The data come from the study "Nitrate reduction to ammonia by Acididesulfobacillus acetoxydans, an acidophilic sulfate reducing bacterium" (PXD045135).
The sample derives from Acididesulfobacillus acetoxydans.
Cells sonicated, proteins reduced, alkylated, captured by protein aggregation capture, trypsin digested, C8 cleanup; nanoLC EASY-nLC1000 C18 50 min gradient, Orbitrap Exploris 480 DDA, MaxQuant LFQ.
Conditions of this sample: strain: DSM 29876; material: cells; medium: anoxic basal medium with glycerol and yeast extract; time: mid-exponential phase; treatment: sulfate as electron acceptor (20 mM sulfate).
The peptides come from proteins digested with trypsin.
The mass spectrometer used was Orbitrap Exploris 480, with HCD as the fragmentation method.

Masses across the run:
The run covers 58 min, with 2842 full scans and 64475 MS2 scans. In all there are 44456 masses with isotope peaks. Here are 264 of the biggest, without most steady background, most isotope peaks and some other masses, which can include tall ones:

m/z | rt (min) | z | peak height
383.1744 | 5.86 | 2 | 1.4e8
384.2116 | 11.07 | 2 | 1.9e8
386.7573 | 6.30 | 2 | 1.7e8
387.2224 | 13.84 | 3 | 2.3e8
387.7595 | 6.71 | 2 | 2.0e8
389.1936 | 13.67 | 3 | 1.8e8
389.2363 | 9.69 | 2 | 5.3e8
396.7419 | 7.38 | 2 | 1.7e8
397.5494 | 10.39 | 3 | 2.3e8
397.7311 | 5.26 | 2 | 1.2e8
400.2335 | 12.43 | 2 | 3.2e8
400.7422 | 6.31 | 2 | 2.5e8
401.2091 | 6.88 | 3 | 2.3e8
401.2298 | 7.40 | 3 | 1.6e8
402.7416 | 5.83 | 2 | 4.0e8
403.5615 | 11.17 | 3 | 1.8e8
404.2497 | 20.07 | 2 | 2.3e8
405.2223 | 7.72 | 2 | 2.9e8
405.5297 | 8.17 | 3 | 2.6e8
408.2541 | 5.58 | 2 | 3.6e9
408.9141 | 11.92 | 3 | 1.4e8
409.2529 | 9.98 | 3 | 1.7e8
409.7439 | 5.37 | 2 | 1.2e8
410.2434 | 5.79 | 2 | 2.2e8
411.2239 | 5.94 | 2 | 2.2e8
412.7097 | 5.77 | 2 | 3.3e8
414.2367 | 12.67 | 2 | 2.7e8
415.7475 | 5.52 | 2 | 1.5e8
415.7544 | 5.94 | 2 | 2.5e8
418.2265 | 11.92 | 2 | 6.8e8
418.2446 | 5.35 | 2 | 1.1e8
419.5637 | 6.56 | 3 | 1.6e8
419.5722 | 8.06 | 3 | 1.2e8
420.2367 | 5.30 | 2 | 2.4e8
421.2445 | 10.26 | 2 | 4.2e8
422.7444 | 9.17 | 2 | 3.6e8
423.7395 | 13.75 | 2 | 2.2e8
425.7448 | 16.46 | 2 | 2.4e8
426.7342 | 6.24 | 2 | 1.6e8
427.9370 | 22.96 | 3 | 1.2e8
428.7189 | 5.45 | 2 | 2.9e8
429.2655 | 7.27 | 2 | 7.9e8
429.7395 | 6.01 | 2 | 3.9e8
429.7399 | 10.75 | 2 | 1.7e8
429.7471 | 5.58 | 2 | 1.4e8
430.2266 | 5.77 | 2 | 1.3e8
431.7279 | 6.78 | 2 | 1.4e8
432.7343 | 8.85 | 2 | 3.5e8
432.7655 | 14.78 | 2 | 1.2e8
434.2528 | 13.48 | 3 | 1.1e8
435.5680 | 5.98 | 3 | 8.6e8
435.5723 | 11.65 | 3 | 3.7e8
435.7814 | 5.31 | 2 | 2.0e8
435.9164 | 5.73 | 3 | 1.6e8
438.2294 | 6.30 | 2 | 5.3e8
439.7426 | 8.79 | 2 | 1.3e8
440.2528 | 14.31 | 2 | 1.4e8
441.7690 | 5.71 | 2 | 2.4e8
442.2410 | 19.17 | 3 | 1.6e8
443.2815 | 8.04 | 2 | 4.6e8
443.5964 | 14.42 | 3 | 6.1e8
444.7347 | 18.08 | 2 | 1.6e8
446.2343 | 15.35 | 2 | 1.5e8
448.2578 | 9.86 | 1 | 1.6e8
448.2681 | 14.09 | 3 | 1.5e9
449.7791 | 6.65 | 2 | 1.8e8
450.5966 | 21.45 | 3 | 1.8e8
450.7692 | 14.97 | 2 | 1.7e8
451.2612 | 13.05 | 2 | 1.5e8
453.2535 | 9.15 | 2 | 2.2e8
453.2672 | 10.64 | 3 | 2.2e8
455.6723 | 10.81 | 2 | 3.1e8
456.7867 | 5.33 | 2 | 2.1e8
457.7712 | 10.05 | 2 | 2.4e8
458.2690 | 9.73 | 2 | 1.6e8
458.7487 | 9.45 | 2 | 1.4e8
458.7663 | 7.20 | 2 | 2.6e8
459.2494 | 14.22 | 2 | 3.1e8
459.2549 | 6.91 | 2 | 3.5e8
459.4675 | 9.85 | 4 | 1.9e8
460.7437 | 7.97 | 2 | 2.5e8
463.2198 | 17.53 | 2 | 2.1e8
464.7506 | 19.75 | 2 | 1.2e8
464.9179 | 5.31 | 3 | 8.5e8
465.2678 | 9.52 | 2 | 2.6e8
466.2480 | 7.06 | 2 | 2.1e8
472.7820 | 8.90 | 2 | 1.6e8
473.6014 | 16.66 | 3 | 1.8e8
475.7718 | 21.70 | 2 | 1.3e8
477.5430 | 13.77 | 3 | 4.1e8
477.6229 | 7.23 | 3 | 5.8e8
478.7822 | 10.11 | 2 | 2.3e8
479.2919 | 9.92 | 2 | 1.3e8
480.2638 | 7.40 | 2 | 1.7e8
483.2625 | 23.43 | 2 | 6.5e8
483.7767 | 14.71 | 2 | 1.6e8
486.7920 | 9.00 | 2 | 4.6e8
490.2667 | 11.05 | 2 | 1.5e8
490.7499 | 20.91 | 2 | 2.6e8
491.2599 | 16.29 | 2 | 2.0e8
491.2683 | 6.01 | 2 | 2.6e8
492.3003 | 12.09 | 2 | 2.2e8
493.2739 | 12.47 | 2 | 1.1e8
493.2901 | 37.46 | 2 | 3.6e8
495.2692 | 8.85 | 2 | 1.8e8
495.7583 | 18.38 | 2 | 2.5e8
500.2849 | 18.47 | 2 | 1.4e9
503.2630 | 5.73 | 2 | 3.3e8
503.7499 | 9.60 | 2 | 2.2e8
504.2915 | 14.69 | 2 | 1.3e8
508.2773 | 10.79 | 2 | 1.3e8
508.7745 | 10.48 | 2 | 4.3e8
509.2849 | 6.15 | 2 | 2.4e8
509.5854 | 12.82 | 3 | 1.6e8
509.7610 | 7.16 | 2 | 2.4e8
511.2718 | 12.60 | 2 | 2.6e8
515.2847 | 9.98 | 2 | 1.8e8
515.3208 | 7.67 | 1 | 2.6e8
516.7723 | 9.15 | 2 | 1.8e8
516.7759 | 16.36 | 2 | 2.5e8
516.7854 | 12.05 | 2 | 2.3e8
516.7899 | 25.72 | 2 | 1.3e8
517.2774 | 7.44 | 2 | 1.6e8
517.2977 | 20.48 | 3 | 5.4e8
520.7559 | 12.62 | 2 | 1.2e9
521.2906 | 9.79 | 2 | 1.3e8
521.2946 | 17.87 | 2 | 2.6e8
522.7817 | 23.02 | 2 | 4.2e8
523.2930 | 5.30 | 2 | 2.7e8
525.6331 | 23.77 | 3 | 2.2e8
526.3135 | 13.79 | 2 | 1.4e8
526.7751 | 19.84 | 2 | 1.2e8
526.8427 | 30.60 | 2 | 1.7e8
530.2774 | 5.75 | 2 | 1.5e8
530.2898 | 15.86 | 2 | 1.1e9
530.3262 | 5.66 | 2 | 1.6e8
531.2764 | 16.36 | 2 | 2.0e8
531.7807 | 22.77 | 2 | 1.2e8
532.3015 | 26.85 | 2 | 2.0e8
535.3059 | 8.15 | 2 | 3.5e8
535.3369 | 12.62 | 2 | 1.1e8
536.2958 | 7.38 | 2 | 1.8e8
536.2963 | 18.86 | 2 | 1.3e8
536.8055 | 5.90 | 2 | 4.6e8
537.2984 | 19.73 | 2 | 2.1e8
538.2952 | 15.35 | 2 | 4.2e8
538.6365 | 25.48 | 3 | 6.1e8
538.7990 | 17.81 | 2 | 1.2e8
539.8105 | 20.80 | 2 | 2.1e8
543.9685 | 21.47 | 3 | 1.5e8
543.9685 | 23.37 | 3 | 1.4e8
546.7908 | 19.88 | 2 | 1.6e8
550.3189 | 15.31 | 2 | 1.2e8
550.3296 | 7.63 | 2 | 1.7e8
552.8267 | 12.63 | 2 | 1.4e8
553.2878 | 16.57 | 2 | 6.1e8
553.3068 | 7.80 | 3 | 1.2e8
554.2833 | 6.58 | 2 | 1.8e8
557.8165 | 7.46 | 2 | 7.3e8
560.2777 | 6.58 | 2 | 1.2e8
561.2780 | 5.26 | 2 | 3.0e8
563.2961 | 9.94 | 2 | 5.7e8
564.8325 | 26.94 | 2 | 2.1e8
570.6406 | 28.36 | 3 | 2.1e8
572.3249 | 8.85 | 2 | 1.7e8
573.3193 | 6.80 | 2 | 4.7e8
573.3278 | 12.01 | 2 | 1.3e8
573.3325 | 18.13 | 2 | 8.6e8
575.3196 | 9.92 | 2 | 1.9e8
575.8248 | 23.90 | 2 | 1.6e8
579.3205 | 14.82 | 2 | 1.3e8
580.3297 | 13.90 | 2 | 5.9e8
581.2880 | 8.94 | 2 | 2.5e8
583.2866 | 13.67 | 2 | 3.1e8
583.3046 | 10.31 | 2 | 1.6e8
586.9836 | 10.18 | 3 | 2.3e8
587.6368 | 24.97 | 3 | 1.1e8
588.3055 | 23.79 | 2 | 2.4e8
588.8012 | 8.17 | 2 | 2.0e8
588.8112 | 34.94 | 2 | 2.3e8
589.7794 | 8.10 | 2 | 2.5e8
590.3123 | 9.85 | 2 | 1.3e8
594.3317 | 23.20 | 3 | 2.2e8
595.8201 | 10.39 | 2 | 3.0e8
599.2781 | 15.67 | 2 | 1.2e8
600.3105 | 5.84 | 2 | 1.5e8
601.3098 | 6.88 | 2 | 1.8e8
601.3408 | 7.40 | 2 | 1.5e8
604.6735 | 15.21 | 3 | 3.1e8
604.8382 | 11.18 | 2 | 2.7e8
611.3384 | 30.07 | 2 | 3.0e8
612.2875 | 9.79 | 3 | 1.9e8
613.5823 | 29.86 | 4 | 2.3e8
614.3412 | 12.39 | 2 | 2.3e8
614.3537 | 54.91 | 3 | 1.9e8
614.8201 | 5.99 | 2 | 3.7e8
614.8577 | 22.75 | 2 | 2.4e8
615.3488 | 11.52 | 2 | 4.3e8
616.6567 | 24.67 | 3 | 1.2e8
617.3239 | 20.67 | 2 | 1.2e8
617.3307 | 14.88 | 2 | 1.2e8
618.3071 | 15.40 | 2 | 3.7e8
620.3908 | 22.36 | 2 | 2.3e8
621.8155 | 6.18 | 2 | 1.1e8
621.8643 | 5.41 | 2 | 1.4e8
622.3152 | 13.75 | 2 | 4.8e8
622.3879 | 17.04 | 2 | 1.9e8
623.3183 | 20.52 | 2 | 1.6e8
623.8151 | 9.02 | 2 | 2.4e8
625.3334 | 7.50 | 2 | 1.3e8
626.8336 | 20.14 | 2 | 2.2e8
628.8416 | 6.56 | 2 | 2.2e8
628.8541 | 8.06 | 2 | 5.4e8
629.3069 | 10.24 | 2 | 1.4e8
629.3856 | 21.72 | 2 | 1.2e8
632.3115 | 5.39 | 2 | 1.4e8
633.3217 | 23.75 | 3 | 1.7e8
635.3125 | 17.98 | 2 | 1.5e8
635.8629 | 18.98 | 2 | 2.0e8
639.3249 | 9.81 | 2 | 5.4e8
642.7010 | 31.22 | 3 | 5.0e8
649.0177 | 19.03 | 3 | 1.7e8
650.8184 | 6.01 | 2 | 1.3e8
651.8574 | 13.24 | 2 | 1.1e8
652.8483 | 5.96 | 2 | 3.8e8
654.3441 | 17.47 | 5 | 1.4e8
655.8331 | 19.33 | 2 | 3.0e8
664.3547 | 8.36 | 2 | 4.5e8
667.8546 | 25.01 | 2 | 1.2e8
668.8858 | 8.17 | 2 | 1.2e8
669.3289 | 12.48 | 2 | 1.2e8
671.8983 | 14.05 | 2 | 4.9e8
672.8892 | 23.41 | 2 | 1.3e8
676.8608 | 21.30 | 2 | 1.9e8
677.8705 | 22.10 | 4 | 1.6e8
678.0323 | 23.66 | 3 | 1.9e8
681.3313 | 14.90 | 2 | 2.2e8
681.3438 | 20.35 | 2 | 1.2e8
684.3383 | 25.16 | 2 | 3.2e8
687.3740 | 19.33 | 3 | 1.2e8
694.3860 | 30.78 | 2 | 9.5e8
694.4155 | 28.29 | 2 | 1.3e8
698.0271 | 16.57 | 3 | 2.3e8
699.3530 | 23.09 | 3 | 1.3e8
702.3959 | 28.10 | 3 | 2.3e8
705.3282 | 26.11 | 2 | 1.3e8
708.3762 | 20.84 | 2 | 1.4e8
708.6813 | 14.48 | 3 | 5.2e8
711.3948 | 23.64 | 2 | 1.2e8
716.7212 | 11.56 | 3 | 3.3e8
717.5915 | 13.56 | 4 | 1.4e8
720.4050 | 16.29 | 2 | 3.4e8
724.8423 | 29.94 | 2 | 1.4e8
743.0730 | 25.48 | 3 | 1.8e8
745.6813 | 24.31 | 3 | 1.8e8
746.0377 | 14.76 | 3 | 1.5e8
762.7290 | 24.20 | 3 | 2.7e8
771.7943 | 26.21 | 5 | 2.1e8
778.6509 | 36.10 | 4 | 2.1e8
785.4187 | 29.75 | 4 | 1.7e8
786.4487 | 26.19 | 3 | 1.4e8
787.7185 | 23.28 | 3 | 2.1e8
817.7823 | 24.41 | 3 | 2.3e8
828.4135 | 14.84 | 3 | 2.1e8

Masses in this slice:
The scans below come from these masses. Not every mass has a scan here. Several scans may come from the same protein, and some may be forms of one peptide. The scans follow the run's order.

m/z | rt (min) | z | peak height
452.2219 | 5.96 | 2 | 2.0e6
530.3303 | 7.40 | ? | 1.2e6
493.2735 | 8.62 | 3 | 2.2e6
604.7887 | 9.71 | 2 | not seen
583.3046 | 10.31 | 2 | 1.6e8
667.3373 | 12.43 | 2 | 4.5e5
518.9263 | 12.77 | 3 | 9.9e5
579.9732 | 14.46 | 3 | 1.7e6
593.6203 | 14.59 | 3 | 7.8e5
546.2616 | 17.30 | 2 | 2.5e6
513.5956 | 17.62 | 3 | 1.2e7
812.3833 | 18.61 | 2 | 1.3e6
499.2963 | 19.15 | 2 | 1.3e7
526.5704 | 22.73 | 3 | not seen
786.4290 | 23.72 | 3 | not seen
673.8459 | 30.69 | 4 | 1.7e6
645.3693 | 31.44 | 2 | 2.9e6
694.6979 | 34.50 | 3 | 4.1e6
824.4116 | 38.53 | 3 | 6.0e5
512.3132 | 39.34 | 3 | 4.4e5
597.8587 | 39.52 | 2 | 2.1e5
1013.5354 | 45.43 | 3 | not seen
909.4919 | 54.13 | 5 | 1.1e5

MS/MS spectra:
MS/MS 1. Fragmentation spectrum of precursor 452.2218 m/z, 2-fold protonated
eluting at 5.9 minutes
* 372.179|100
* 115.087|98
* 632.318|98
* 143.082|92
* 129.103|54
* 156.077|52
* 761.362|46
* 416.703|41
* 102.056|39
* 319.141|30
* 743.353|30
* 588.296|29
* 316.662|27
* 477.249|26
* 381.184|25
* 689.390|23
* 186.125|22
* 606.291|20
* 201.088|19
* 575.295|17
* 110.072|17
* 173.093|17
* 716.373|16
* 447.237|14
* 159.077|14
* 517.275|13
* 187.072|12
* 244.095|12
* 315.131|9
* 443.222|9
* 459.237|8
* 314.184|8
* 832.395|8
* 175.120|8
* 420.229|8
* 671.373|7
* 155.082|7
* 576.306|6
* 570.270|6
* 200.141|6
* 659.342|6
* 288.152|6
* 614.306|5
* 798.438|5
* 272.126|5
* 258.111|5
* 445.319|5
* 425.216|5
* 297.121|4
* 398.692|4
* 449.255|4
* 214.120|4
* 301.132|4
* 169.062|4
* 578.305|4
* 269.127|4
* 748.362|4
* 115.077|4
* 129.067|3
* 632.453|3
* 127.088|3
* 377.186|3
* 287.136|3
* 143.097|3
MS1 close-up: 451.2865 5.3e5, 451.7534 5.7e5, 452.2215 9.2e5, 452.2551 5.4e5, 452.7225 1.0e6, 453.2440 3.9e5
Peaks accounted for:
156.077	y1 +H
319.141	y2 +Y
447.237	y3 +K
575.295	y5 +GA
288.152	y5 2+
632.318	y6 +G
316.662	y6 2+
761.362	y7 +E
381.184	y7 2+
832.395	y8 +A
416.703	y8 2+
143.082	b2 +AA
272.126	b3 +E
748.362	b8
301.132	y2-H2O
743.353	y7-H2O
372.179	y7-H2O 2+
115.087	a2
129.067	int. GA
159.077	int. EG-CO
169.062	int. EG-H2O
173.093	int. AE-CO
187.072	int. EG
200.141	int. AK
201.088	int. AE
244.095	int. EGG
258.111	int. AEG
314.184	int. GGAK
315.131	int. AEGG
420.229	int. GAKY
102.056	Imm-E
110.072	Imm-H
Best match: AAEGGAKYH - 0.99
Source protein: ATP synthase epsilon chain (atpC, A0A8S0Y1N7)

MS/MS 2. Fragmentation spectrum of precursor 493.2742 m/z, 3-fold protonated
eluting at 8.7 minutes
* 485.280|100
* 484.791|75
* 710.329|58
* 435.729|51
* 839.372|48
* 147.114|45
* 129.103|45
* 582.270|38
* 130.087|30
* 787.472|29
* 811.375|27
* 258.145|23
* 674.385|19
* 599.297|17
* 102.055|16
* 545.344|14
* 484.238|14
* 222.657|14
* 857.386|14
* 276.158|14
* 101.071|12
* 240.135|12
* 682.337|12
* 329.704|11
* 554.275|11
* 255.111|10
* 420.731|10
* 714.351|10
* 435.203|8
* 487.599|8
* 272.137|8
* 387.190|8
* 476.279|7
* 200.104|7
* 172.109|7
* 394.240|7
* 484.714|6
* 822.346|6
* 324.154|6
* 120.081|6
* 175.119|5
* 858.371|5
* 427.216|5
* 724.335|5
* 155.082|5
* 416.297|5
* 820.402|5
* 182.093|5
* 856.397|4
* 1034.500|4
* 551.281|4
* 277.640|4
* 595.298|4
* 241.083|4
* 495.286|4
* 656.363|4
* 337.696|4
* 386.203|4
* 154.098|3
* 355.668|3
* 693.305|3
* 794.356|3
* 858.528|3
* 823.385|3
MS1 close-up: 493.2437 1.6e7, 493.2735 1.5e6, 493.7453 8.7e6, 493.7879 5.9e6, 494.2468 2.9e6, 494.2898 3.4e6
Peaks accounted for:
175.119	y1 +R
222.657	y3 2+ +LR
329.704	y5 2+ +VD
820.402	b8
1034.500	b10 +VD
435.729	y8-NH3 2+
476.279	b4-H2O
487.599	p-NH3 3+
Best match: RLSHPGGDVDLRR - 0.80; alternatively something else - 0.20
Source protein: ATP synthase epsilon chain (atpC, A0A8S0Y1N7), if the peptide is right

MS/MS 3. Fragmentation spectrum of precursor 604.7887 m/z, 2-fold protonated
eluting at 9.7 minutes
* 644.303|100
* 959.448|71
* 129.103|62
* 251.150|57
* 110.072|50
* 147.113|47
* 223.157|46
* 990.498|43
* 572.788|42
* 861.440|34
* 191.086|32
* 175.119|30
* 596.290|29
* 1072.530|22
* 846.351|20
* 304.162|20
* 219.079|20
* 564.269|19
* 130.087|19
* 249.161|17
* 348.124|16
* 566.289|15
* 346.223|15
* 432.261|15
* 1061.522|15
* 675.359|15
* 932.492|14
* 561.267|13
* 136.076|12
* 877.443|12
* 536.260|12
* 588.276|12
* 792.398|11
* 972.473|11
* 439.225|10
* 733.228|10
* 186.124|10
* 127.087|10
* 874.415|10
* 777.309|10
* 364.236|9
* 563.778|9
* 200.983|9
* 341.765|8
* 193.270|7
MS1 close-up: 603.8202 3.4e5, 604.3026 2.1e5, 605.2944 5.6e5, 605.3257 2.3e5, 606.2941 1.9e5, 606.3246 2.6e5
Peaks accounted for:
147.113	y1 +K
432.261	y3 +WV
861.440	y7
990.498	y8 +E
1061.522	y9 +A
219.079	b2 +M[Oxidation]A
348.124	b3 +E
777.309	b7
129.103	y1-H2O
130.087	y1-NH3
972.473	y8-H2O
191.086	a2
572.788	p-CH4SO 2+
Best match: M[Oxidation]AEADKDWVK - 0.99
Source protein: Arsenite methyltransferase (DEACI_2790, A0A8S0Y0Q8)

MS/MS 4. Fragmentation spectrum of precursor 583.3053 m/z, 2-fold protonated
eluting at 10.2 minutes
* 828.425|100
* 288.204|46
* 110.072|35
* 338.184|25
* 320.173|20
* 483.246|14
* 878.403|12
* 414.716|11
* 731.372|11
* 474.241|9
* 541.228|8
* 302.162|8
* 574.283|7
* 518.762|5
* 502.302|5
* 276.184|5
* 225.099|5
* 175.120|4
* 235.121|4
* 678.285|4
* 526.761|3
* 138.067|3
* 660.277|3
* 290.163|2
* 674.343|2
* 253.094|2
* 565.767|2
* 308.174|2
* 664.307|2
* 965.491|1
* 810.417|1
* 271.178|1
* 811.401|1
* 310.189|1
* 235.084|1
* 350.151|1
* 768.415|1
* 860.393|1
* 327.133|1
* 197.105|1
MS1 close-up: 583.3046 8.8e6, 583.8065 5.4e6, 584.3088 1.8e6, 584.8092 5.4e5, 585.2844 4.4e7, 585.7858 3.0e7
Peaks accounted for:
175.120	y1 +R
288.204	y2 +L
502.302	y4 +VD
731.372	y7 +GGD
828.425	y8 +P
414.716	y8 2+
965.491	y9 +H
483.246	y9 2+
526.761	y10 2+ +S
338.184	b3 +LSH
664.307	b7
878.403	b9 +VD
271.178	y2-NH3
810.417	y8-H2O
811.401	y8-NH3
320.173	b3-H2O
860.393	b9-H2O
310.189	a3
197.105	int. SH-CO
225.099	int. SH
235.121	int. HP
327.133	int. PGGD
541.228	int. PGGDVD
110.072	Imm-H
Best match: LSHPGGDVDLR - 0.99
Source protein: ATP synthase epsilon chain (atpC, A0A8S0Y1N7)

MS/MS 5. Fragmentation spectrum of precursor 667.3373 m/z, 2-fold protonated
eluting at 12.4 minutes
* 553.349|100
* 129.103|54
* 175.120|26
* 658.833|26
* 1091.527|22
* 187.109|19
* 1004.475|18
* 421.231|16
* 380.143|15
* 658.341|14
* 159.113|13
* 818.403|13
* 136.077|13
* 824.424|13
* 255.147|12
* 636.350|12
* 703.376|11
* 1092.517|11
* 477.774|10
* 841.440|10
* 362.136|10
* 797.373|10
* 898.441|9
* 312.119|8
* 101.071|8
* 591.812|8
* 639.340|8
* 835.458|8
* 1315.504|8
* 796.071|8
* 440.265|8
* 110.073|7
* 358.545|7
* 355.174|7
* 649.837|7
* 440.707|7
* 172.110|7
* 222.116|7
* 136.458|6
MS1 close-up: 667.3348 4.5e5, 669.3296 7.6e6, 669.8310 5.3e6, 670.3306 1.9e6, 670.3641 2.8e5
Peaks accounted for:
175.120	y1 +R
703.376	y6
818.403	y7 +D
1004.475	y8 +W
1091.527	y9 +S
Best match: GGKSWDTAEINR - 0.90
Source protein: Uncharacterized protein (DEACI_2648, A0A8S0VXJ7)

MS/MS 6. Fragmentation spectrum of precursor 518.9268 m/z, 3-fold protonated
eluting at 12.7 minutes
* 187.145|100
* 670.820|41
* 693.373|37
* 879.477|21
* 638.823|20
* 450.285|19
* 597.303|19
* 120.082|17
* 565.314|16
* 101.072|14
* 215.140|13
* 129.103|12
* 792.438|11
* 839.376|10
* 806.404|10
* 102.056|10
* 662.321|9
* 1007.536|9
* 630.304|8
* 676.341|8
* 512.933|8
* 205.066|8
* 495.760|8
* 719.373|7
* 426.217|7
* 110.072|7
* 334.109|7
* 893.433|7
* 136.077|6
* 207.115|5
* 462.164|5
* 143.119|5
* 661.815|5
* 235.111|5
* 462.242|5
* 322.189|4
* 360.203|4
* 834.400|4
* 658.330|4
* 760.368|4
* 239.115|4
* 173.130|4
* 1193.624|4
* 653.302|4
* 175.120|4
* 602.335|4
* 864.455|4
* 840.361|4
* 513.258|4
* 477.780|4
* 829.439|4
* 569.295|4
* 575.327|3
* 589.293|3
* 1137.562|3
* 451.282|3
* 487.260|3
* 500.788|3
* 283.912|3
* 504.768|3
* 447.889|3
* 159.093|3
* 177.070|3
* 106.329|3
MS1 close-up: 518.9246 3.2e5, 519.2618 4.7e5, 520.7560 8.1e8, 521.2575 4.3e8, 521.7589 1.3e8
Peaks accounted for:
450.285	y3 +FRK
565.314	y4 +D
693.373	y5 +Q
792.438	y6 +V
879.477	y7 +S
1007.536	y8 +Q
597.303	y10 2+ +GE
670.820	y11 2+ +M[Oxidation]
215.140	b2 +TI
129.103	y1-H2O
676.341	y5-NH3
495.760	y8-NH3 2+
638.823	y11-CH4SO 2+
661.815	y11-H2O 2+
187.145	a2
513.258	p-NH3 3+
177.070	int. M[Oxidation]G-CO
205.066	int. M[Oxidation]G
334.109	int. M[Oxidation]GE
101.072	Imm-Q
102.056	Imm-E
120.082	Imm-F
Best match: TIM[Oxidation]GEQSVQDFRK - 0.99
Source protein: Arsenite methyltransferase (DEACI_2790, A0A8S0Y0Q8)

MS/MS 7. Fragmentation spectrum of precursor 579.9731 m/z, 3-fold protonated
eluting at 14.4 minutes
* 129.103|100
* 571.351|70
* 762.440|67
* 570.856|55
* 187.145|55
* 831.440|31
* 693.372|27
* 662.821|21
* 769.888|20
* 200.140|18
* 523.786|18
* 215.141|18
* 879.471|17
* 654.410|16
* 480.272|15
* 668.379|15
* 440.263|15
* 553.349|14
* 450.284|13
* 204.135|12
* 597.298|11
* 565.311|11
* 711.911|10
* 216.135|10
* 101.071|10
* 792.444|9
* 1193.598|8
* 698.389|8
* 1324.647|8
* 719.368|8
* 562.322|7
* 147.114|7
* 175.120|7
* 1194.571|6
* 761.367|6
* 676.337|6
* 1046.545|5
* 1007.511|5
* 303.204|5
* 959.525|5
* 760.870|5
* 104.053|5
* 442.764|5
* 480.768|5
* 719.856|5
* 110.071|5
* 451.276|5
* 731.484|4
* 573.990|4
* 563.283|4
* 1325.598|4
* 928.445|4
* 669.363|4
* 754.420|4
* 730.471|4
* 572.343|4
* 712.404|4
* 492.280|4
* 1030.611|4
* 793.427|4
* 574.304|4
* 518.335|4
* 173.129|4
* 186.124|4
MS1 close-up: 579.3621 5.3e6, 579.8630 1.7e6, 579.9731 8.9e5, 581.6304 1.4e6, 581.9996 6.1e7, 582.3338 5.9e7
Relative to scan 6, the neutral mass is about 183.14 Da heavier. The peaks in common include scan 6's y3, y4, y5, y6, y7 and y10 2+.
Peaks accounted for:
147.114	y1 +K
450.284	y3 +FR
565.311	y4 +D
693.372	y5 +Q
792.444	y6 +V
879.471	y7 +S
1193.598	y10 +GEQ
597.298	y10 2+
1324.647	y11 +M
662.821	y11 2+
719.368	y12 2+ +I
769.888	y13 2+ +T
200.140	b2 +AK
129.103	y1-H2O
676.337	y5-NH3
761.367	y13-NH3 2+
574.304	p-NH3 3+
101.071	Imm-Q
104.053	Imm-M
Best match: AKTIMGEQSVQDFRK - 0.99
Source protein: Arsenite methyltransferase (DEACI_2790, A0A8S0Y0Q8)
Likely interfering peptide: ISKYDLPAPR (2+), giving y1 175.120, y4 440.263, y5 553.349, y6 668.379, y7 831.440

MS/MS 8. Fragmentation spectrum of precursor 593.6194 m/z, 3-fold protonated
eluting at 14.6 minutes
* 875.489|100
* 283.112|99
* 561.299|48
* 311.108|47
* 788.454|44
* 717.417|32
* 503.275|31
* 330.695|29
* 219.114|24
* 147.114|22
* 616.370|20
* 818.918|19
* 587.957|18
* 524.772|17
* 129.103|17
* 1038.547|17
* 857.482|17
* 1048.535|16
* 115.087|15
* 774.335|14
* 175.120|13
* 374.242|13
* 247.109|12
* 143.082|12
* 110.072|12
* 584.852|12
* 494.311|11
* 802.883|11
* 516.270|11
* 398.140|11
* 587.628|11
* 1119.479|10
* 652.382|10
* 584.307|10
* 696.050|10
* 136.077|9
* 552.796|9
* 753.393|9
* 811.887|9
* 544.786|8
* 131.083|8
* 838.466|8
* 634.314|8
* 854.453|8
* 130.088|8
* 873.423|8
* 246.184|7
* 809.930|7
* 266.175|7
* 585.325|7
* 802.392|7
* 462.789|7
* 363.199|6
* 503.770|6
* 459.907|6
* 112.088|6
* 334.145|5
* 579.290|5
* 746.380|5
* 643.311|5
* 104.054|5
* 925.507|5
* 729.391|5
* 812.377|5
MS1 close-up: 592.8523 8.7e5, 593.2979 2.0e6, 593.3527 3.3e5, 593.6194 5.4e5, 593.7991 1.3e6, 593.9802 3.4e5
Peaks accounted for:
175.120	y1 +R
266.175	y4 2+ +VTR
330.695	y5 2+ +E
774.335	b7
873.423	b8 +V
1119.479	b10 +MD
802.883	b14 2+
802.392	y13-NH3 2+
131.083	a2
587.628	p-H2O 3+
587.957	p-NH3 3+
104.054	Imm-M
112.088	Imm-R-NH3
Best match: SANERTDVMDEVTRR - 0.90
Source protein: Uncharacterized protein (DEACI_2648, A0A8S0VXJ7)
Likely interfering peptide: M[Oxidation]YSATLEQVK (2+), giving y1 147.114, y2 246.184, b2 311.108, y3 374.242, b3 398.140, y5 616.370, y6 717.417, y7 788.454, y8 875.489

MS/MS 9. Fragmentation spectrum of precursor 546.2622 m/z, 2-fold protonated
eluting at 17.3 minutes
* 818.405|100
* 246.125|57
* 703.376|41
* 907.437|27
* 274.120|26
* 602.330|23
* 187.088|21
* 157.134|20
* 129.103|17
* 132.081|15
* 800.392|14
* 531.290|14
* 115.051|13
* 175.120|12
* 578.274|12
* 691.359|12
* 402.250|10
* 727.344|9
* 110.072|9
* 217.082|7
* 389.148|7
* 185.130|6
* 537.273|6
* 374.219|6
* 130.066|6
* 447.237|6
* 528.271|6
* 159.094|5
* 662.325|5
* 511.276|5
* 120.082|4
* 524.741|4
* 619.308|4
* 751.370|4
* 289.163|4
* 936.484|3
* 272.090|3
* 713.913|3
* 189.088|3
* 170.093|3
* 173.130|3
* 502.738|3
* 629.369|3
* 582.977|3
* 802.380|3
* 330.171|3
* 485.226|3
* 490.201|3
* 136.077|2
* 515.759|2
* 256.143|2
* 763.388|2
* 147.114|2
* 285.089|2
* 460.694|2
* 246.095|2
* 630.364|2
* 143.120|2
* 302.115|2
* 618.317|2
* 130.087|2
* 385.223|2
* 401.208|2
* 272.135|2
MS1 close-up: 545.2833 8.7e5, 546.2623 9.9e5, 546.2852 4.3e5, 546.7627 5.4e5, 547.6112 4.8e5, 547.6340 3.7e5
Against scan 5, this peptide measures about 242.15 Da lighter. Recurring here: scan 5's y1, y6 and y7.
Peaks accounted for:
175.120	y1 +R
289.163	y2 +N
402.250	y3 +I
531.290	y4 +E
602.330	y5 +A
703.376	y6 +T
818.405	y7 +D
502.738	y8 2+ +W
274.120	b2 +SW
389.148	b3 +D
490.201	b4 +T
272.135	y2-NH3
385.223	y3-NH3
800.392	y7-H2O
246.125	a2
189.088	int. DT-CO
217.082	int. DT
302.115	int. WD
159.094	Imm-W
Best match: SWDTAEINR - 0.99
Source protein: Uncharacterized protein (DEACI_2648, A0A8S0VXJ7)

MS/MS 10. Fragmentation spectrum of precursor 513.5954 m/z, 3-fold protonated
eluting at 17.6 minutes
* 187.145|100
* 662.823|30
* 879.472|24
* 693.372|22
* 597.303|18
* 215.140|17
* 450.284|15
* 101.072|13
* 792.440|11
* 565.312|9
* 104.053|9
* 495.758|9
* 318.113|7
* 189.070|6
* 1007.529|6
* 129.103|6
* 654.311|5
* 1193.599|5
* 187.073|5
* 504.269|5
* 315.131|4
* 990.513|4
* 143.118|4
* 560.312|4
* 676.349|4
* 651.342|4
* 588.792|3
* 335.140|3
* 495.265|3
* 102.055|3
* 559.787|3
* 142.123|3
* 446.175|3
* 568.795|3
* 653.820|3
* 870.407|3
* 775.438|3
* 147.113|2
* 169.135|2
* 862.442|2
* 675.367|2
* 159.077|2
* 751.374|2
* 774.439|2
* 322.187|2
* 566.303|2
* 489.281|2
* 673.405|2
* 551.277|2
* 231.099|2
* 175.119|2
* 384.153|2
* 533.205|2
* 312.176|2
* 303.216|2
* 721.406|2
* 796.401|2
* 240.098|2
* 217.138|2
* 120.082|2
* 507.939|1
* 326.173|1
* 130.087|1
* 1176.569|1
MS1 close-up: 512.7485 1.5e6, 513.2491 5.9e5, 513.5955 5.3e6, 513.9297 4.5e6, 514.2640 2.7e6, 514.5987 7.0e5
Compared with scan 6, the neutral mass is about 15.99 Da lighter. Shared peaks include that scan's b2, y3, y4, y5, y6, y7, y8 and y10 2+. Moved by the same mass, divided by the ion's charge: scan 6's y11 2+ to 662.823.
Peaks accounted for:
147.113	y1 +K
303.216	y2 +R
450.284	y3 +F
565.312	y4 +D
693.372	y5 +Q
792.440	y6 +V
879.472	y7 +S
1007.529	y8 +Q
504.269	y8 2+
568.795	y9 2+ +E
1193.599	y10 +G
597.303	y10 2+
662.823	y11 2+ +M
215.140	b2 +TI
129.103	y1-H2O
130.087	y1-NH3
675.367	y5-H2O
676.349	y5-NH3
862.442	y7-NH3
990.513	y8-NH3
495.265	y8-H2O 2+
495.758	y8-NH3 2+
559.787	y9-H2O 2+
1176.569	y10-NH3
588.792	y10-NH3 2+
653.820	y11-H2O 2+
654.311	y11-NH3 2+
187.145	a2
159.077	int. GE-CO
187.073	int. GE
189.070	int. MG
315.131	int. GEQ
318.113	int. MGE
446.175	int. MGEQ
101.072	Imm-Q
102.055	Imm-E
104.053	Imm-M
120.082	Imm-F
Best match: TIMGEQSVQDFRK - 0.99
Source protein: Arsenite methyltransferase (DEACI_2790, A0A8S0Y0Q8)

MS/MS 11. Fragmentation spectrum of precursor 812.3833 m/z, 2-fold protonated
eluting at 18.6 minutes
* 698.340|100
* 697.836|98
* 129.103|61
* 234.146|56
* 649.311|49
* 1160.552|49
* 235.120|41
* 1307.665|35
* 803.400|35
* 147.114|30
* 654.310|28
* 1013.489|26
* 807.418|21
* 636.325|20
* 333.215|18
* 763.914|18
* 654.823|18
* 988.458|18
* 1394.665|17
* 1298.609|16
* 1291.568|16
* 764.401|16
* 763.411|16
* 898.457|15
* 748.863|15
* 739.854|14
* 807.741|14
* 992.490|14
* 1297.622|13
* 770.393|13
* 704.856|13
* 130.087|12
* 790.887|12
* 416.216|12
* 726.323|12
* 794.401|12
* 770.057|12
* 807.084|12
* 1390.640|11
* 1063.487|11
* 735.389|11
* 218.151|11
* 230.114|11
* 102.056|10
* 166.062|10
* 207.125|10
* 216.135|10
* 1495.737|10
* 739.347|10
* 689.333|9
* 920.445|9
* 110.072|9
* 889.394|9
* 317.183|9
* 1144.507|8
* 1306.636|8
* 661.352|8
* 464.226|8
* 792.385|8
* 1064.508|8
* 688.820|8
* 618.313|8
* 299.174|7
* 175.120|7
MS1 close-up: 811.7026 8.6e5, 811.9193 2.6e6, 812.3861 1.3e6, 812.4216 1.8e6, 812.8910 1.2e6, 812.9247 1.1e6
Peaks accounted for:
147.114	y1 +K
234.146	y2 +S
333.215	y3 +V
636.325	y6 +SSE
735.389	y7 +V
898.457	y8 +Y
1013.489	y9 +D
1160.552	y10 +F
1297.622	y11 +H
649.311	y11 2+
1394.665	y12 +P
697.836	y12 2+
230.114	b3 +GAT
464.226	b5 +PH
726.323	b7 +FD
889.394	b8 +Y
988.458	b9 +V
1291.568	b12 +SSE
1390.640	b13 +V
739.347	b14 2+ +S
129.103	y1-H2O
130.087	y1-NH3
216.135	y2-H2O
618.313	y6-H2O
689.333	y12-NH3 2+
739.854	y13-NH3 2+
1144.507	b11-H2O
207.125	int. PH-CO
235.120	int. PH
102.056	Imm-E
110.072	Imm-H
698.340	y12 2+ M+1
Best match: GATPHFDYVSSEVSK - 0.90
Source protein: 6,7-dimethyl-8-ribityllumazine synthase (ribH, A0A8S0WZ77)

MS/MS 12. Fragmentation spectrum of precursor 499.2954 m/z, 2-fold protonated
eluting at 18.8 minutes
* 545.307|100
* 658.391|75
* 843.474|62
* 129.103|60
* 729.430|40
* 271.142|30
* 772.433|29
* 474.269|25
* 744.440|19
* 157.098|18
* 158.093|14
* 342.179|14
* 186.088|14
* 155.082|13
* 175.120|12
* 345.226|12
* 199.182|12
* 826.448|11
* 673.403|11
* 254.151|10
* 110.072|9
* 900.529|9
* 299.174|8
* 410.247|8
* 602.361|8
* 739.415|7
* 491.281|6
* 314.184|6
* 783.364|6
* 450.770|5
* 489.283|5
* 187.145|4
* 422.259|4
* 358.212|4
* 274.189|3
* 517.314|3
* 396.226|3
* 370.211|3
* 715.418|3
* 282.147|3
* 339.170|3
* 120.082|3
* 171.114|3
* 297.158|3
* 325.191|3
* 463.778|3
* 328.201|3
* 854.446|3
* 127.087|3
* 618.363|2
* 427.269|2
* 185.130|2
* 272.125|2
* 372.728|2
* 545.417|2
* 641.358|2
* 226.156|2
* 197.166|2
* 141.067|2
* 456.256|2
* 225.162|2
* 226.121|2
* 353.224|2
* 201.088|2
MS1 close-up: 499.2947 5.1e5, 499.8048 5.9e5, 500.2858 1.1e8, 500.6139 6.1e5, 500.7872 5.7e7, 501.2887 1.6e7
Peaks accounted for:
175.120	y1 +R
602.361	y5
673.403	y6 +A
422.259	y8 2+ +AV
900.529	y9 +G
450.770	y9 2+
155.082	b2 +PG
226.121	b3 +A
325.191	b4 +V
396.226	b5 +A
158.093	y1-NH3
328.201	y6-H2O 2+
127.087	a2
Best match: PGAVADKLAR - 0.70; alternatively something else - 0.30
Source protein: 2-aminoethylphosphonate-pyruvate transaminase (DEACI_1643, A0A8S0X4Q4), if the peptide is right

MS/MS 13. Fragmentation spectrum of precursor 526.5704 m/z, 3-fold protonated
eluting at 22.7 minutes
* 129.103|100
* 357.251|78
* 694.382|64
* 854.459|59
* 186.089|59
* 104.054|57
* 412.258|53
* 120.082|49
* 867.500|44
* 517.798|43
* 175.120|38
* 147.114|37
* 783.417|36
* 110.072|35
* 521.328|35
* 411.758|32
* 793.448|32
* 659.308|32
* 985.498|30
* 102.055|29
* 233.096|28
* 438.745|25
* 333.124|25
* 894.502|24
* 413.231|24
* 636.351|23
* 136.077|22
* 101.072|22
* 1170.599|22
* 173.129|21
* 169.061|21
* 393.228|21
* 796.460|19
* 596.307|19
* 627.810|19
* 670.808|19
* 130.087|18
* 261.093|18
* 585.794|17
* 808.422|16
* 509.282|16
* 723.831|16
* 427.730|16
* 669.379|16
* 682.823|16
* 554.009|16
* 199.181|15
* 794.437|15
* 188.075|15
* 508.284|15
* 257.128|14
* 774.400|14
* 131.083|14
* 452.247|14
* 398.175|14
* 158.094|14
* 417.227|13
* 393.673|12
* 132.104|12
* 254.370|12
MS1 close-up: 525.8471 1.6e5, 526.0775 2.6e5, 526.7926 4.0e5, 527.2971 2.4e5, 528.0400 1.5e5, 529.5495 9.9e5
Peaks accounted for:
175.120	y1 +R
393.228	y3 +FA
521.328	y4 +K
636.351	y5 +D
783.417	y6 +F
854.459	y7 +A
427.730	y7 2+
985.498	y8 +M
1170.599	y10 +NA
585.794	y10 2+
659.308	y11 2+ +M[Oxidation]
723.831	y12 2+ +E
261.093	b2 +ME
158.094	y1-NH3
233.096	a2
333.124	int. M[Oxidation]NA
102.055	Imm-E
104.054	Imm-M
120.082	Imm-F
Best match: MEM[Oxidation]NAMAFDKFAR - 0.99
Source protein: Arsenite methyltransferase (DEACI_2790, A0A8S0Y0Q8)
Likely interfering peptide: GQAYYIPIK (2+), giving y1 147.114, b2 186.089, b3 257.128, y3 357.251, y6 796.460, y7 867.500

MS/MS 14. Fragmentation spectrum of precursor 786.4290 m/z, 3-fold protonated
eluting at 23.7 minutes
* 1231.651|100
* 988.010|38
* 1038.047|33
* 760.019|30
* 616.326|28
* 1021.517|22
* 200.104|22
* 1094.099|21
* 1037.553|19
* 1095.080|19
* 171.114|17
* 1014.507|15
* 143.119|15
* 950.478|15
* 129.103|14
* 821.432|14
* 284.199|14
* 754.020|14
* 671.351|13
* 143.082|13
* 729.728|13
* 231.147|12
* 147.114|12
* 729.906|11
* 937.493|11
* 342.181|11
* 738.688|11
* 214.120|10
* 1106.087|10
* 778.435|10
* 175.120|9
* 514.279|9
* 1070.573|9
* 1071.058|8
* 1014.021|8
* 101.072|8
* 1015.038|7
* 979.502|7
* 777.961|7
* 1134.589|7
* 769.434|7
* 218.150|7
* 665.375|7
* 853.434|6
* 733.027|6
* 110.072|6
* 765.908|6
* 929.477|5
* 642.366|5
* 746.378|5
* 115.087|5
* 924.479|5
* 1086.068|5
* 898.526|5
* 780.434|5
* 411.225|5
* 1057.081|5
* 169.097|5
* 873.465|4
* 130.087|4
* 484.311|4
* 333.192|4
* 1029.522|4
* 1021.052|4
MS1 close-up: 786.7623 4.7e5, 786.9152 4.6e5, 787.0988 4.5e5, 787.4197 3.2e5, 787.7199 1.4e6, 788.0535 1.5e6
Peaks accounted for:
147.114	y1 +K
218.150	y2 +A
873.465	y15 2+
937.493	y17 2+ +GA
988.010	y18 2+ +T
1037.553	y19 2+ +V
1094.099	y20 2+ +L
729.728	y20 3+
171.114	b2 +AV
284.199	b3 +L
484.311	b5 +VT
1014.021	b19 2+
1070.573	b20 2+ +L
1106.087	b21 2+ +A
129.103	y1-H2O
130.087	y1-NH3
979.502	y18-NH3 2+
1134.589	y21-H2O 2+
924.479	b10-H2O
143.119	a2
780.434	p-H2O 3+
101.072	Imm-Q
1038.047	y19 2+ M+1
Best match: AVLVTGAMQAERERSEALNLAK - 0.90
Source protein: NAD synthase (DEACI_2545, A0A8S0Y3A7)
Likely interfering peptide: AAAQPLAEANAGSVFR (2+), giving b2 143.082, y1 175.120, b3 214.120, b4 342.181, y8 821.432, y9 950.478, y10 1021.517, y12 1231.651

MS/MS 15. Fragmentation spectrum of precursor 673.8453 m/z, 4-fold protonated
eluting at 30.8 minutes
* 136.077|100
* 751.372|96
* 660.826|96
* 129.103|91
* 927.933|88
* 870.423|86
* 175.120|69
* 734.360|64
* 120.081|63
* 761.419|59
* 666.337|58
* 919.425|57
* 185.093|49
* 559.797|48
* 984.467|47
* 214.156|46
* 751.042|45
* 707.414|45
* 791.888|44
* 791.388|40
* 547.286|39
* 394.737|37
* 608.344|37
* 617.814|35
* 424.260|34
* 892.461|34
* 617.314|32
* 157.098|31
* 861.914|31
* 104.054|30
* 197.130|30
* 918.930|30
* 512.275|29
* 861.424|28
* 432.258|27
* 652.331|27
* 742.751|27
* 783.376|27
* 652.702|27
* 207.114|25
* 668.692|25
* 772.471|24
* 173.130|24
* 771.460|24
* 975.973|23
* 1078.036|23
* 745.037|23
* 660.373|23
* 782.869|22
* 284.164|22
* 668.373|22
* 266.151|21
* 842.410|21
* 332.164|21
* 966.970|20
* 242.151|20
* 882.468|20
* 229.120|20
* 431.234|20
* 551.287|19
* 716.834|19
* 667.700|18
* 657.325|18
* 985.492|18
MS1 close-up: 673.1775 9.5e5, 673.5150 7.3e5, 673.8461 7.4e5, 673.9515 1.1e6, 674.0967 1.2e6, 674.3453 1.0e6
Peaks accounted for:
175.120	y1 +R
394.737	y6 2+
559.797	y9 2+ +QSD
617.314	y10 2+ +D
660.826	y11 2+ +S
734.360	y12 2+ +F
791.388	y13 2+ +N
870.423	y15 2+ +GT
927.933	y16 2+ +D
984.467	y17 2+ +L
751.042	y20 3+ +PSV
242.151	b2 +QL
551.287	y9-NH3 2+
782.869	y13-NH3 2+
918.930	y16-H2O 2+
919.425	y16-NH3 2+
424.260	b4-H2O
608.344	b6-H2O
707.414	b7-H2O
214.156	a2
157.098	int. PS-CO
185.093	int. PS
229.120	int. LD
266.151	int. PSV-H2O
284.164	int. PSV
512.275	int. PSVLD
120.081	Imm-F
617.814	y10 2+ M+1
751.372	y20 3+ M+1
783.376	y13-NH3 2+ M+1
791.888	y13 2+ M+1
Best match: QLSLPSVLDGTNFSDQSDFRPGRR - 0.99
Source protein: NAD synthase (DEACI_2545, A0A8S0Y3A7)

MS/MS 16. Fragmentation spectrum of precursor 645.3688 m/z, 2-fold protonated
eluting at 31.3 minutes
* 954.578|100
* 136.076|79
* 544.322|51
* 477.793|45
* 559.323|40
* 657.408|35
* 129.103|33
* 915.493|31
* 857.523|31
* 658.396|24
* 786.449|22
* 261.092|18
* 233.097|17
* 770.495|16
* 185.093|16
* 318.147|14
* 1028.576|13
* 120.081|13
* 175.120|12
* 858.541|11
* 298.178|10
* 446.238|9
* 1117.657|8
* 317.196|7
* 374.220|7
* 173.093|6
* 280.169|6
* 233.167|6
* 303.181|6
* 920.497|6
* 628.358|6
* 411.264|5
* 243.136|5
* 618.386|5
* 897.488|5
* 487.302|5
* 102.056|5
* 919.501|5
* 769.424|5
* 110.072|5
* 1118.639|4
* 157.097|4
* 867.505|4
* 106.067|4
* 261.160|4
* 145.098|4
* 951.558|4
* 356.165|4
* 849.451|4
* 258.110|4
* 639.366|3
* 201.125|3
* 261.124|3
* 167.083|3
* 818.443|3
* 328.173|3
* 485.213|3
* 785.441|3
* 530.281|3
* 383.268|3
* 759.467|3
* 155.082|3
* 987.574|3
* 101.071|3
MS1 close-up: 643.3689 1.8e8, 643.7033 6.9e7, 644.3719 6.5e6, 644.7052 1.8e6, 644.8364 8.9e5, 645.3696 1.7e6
Peaks accounted for:
175.120	y1 +R
303.181	y3 +GA
374.220	y4 +A
487.302	y5 +L
544.322	y6 +G
657.408	y7 +L
770.495	y8 +L
857.523	y9 +S
954.578	y10 +P
477.793	y10 2+
1117.657	y11 +Y
559.323	y11 2+
173.093	b2 +AT
155.082	b2-H2O
318.147	b3-H2O
145.098	a2
157.097	int. PS-CO
167.083	int. PS-H2O
185.093	int. PS
201.125	int. SL
261.124	int. YP
280.169	int. PSL-H2O
298.178	int. PSL
411.264	int. PSLL
136.076	Imm-Y
Best match: ATYPSLLGLAGAR - 0.99
Source protein: Farnesyl diphosphate synthase (DEACI_2516, A0A8S0XC72)
Likely interfering peptide: EMIEQVLEAAR (2+), giving b2 261.092, y3 317.196, y4 446.238, y6 658.396, y7 786.449, y8 915.493, y9 1028.576

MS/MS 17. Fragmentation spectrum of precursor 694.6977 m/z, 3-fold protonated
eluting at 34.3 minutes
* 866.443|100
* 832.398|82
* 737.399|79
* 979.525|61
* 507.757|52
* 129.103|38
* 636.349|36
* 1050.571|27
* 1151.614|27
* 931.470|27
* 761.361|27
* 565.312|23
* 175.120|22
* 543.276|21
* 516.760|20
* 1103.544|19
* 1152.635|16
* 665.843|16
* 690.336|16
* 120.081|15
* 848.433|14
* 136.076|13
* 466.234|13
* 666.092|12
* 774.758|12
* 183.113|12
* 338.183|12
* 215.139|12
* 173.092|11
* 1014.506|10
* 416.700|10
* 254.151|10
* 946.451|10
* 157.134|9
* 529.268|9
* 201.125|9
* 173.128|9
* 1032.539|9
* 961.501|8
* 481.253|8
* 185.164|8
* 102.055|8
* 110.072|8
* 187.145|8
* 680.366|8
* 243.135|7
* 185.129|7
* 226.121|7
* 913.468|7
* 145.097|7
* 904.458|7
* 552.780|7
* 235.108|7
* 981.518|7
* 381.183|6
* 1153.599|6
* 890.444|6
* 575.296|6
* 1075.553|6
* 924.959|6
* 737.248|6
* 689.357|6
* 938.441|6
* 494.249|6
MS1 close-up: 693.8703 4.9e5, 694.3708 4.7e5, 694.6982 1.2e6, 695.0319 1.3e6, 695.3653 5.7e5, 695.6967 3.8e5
Peaks accounted for:
175.120	y1 +R
338.183	y2 +Y
565.312	y4 +NL
636.349	y5 +A
737.399	y6 +T
866.443	y7 +E
979.525	y8 +I
1050.571	y9 +A
1151.614	y10 +T
575.296	b6
761.361	b8 +DA
381.183	b8 2+
832.398	b9 +A
416.700	b9 2+
931.470	b10 +V
466.234	b10 2+
516.760	b11 2+ +T
1103.544	b12 +A
848.433	y7-H2O
961.501	y8-H2O
481.253	y8-H2O 2+
1032.539	y9-H2O
913.468	b10-H2O
1014.506	b11-H2O
507.757	b11-H2O 2+
543.276	b12-H2O 2+
1075.553	a12
145.097	int. TA-CO
157.134	int. AI-CO
173.092	int. TA
173.128	int. VT-CO
183.113	int. VT-H2O
185.129	int. AI
201.125	int. VT
215.139	int. IE-CO
243.135	int. IE
102.055	Imm-E
120.081	Imm-F
136.076	Imm-Y
Best match: AGNKGFDAAVTAIETANLYR - 0.99
Source protein: 6,7-dimethyl-8-ribityllumazine synthase (ribH, A0A8S0WZ77)

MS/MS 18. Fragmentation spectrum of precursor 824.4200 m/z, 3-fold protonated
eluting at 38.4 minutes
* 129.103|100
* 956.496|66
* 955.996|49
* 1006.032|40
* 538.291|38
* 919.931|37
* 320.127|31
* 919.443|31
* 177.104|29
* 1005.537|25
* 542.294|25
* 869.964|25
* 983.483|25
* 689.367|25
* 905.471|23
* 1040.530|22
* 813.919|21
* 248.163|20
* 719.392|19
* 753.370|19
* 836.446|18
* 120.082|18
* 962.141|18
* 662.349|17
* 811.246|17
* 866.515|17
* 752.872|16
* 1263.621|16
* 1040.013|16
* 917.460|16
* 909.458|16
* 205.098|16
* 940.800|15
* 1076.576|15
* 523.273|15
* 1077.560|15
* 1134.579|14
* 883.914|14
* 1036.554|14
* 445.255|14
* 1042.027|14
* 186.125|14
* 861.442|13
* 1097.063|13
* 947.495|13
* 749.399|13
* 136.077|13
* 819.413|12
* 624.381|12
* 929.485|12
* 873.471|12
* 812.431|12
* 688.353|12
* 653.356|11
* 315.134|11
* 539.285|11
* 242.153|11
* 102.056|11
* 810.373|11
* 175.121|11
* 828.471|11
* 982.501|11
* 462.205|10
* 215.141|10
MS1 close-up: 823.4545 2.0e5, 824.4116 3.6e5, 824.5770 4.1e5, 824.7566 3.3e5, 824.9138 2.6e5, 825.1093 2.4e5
Peaks accounted for:
248.163	y2 +TK
869.964	y15 2+
905.471	y16 2+ +A
955.996	y17 2+ +T
1005.537	y18 2+ +V
1076.576	y20 2+ +AA
205.098	b2 +GF
320.127	b3 +D
462.205	b5 +AA
947.495	b18 2+
129.103	y1-H2O
689.367	y12-H2O 2+
861.442	y15-NH3 2+
177.104	a2
242.153	int. AAV
102.056	Imm-E
120.082	Imm-F
136.077	Imm-Y
956.496	y17 2+ M+1
1006.032	y18 2+ M+1
Best match: GFDAAVTAIETANLYRSLNTDTK - 0.90
Source protein: 6,7-dimethyl-8-ribityllumazine synthase (ribH, A0A8S0WZ77)

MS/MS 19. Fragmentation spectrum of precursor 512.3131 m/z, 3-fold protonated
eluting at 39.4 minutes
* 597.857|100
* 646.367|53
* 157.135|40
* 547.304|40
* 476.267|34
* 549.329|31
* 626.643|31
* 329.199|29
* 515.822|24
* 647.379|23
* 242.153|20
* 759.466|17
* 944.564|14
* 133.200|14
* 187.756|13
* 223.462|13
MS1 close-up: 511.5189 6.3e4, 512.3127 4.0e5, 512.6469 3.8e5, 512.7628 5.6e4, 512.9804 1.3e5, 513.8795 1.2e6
Peaks accounted for:
329.199	y3 +GPR
476.267	y4 +F
547.304	y5 +A
646.367	y6 +V
759.466	y7 +I
549.329	y11 2+
597.857	y12 2+ +P
647.379	y13 2+ +V
242.153	b3 +AIG
157.135	a2
Best match: AIGVPPGLAIVAFGPR - 0.99
Source protein: 2-aminoethylphosphonate-pyruvate transaminase (DEACI_1643, A0A8S0X4Q4)

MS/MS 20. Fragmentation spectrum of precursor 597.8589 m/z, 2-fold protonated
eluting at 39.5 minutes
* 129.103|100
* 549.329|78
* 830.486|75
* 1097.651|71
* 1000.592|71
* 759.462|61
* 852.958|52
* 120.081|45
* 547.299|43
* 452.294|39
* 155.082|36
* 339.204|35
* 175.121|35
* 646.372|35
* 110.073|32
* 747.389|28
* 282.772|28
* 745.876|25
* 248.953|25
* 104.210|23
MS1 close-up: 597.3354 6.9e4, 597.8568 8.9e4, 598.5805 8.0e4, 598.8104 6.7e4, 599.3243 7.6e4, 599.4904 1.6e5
Compared with scan 19, this peptide measures about 340.21 Da lighter. Shared peaks include that scan's y5, y6 and y7.
Peaks accounted for:
175.121	y1 +R
547.299	y5
646.372	y6 +V
759.462	y7 +I
830.486	y8 +A
1000.592	y10 +GL
1097.651	y11 +P
549.329	b6
155.082	int. PG
339.204	int. PGLA
120.081	Imm-F
Best match: PPGLAIVAFGPR - 0.99
Source protein: 2-aminoethylphosphonate-pyruvate transaminase (DEACI_1643, A0A8S0X4Q4)

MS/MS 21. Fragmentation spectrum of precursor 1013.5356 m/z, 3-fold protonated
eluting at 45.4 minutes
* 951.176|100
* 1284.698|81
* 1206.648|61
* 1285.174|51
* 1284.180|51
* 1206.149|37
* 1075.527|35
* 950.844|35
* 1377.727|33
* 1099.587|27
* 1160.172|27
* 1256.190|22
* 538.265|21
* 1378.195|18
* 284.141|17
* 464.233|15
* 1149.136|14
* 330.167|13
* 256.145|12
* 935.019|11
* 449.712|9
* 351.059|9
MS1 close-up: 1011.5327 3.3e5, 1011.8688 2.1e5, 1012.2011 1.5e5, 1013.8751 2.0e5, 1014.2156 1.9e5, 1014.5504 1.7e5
Peaks accounted for:
464.233	y4
1075.527	y10
538.265	y10 2+
1099.587	y20 2+
1149.136	y21 2+ +V
1206.149	y22 2+ +N
1284.180	y24 2+ +GV
950.844	y26 3+ +PW
951.176	y26 3+ M+1
1206.648	y22 2+ M+1
Best match: TSPWGVNVNAVEIRDVILPSALQDAMSR - 0.60; alternatively something else - 0.40
Source protein: Erythrocyte band 7 integral membrane protein (DEACI_0899, A0A8S0WHH0), if the peptide is right

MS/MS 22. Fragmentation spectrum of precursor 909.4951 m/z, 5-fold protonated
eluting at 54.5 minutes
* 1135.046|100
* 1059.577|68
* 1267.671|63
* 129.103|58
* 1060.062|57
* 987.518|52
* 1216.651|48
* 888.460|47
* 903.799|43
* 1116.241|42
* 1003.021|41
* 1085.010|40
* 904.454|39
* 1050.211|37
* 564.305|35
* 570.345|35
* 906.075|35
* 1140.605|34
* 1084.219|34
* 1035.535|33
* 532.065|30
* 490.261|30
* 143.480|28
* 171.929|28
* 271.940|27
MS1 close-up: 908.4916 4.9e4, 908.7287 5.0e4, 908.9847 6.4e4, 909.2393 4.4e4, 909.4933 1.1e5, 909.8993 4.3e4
Peaks accounted for: no ion series assigned
Best match: not identified

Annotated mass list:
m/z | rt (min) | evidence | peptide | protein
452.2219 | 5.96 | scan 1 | AAEGGAKYH | atpC
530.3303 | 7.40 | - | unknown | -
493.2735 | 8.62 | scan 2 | RLSHPGGDVDLRR (uncertain) | atpC, if the peptide is right
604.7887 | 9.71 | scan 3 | M[Oxidation]AEADKDWVK | Arsenite methyltransferase (A0A8S0Y0Q8)
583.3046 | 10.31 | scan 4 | LSHPGGDVDLR | atpC
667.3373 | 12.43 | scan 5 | GGKSWDTAEINR | Uncharacterized protein (A0A8S0VXJ7)
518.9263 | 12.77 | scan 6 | TIM[Oxidation]GEQSVQDFRK | Arsenite methyltransferase (A0A8S0Y0Q8)
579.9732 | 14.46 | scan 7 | AKTIMGEQSVQDFRK | Arsenite methyltransferase (A0A8S0Y0Q8)
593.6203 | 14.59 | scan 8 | SANERTDVMDEVTRR | Uncharacterized protein (A0A8S0VXJ7)
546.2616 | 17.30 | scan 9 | SWDTAEINR | Uncharacterized protein (A0A8S0VXJ7)
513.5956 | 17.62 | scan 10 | TIMGEQSVQDFRK | Arsenite methyltransferase (A0A8S0Y0Q8)
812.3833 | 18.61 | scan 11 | GATPHFDYVSSEVSK | ribH
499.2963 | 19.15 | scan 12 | PGAVADKLAR (uncertain) | 2-aminoethylphosphonate-pyruvate transaminase (A0A8S0X4Q4), if the peptide is right
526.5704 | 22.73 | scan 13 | MEM[Oxidation]NAMAFDKFAR | Arsenite methyltransferase (A0A8S0Y0Q8)
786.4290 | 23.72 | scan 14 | AVLVTGAMQAERERSEALNLAK | NAD synthase (A0A8S0Y3A7)
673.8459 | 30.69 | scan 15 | QLSLPSVLDGTNFSDQSDFRPGRR | NAD synthase (A0A8S0Y3A7)
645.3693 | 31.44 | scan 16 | ATYPSLLGLAGAR | Farnesyl diphosphate synthase (A0A8S0XC72)
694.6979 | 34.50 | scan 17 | AGNKGFDAAVTAIETANLYR | ribH
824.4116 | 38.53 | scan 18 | GFDAAVTAIETANLYRSLNTDTK | ribH
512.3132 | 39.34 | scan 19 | AIGVPPGLAIVAFGPR | 2-aminoethylphosphonate-pyruvate transaminase (A0A8S0X4Q4)
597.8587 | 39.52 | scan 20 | PPGLAIVAFGPR | 2-aminoethylphosphonate-pyruvate transaminase (A0A8S0X4Q4)
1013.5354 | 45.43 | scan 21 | TSPWGVNVNAVEIRDVILPSALQDAMSR (uncertain) | Erythrocyte band 7 integral membrane protein (A0A8S0WHH0), if the peptide is right
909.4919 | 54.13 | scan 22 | unknown | -

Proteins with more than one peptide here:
- Scans 1 and 4: 2 peptides of ATP synthase epsilon chain (atpC, A0A8S0Y1N7). These scans cover residues 105-115 and 130-138 of its 138 residues. Scan 2 may belong here too.
- Scans 3, 6, 7, 10 and 13: 4 peptides of Arsenite methyltransferase (DEACI_2790, A0A8S0Y0Q8). These scans cover residues 1-13, 154-163 and 165-179 of its 209 residues.
- Scans 5, 8 and 9: 3 peptides of Uncharacterized protein (DEACI_2648, A0A8S0VXJ7). These scans cover residues 14-28 and 36-47 of its 105 residues.
- Scans 11, 17 and 18: 3 peptides of 6,7-dimethyl-8-ribityllumazine synthase (ribH, A0A8S0WZ77). These scans cover residues 84-98 and 132-158 of its 158 residues.
- Scans 14 and 15: 2 peptides of NAD synthase (DEACI_2545, A0A8S0Y3A7). These scans cover residues 62-83 and 127-150 of its 283 residues.
- Scans 19 and 20: 2 peptides of 2-aminoethylphosphonate-pyruvate transaminase (DEACI_1643, A0A8S0X4Q4). These scans cover residues 197-212 of its 386 residues. Scan 12 may belong here too.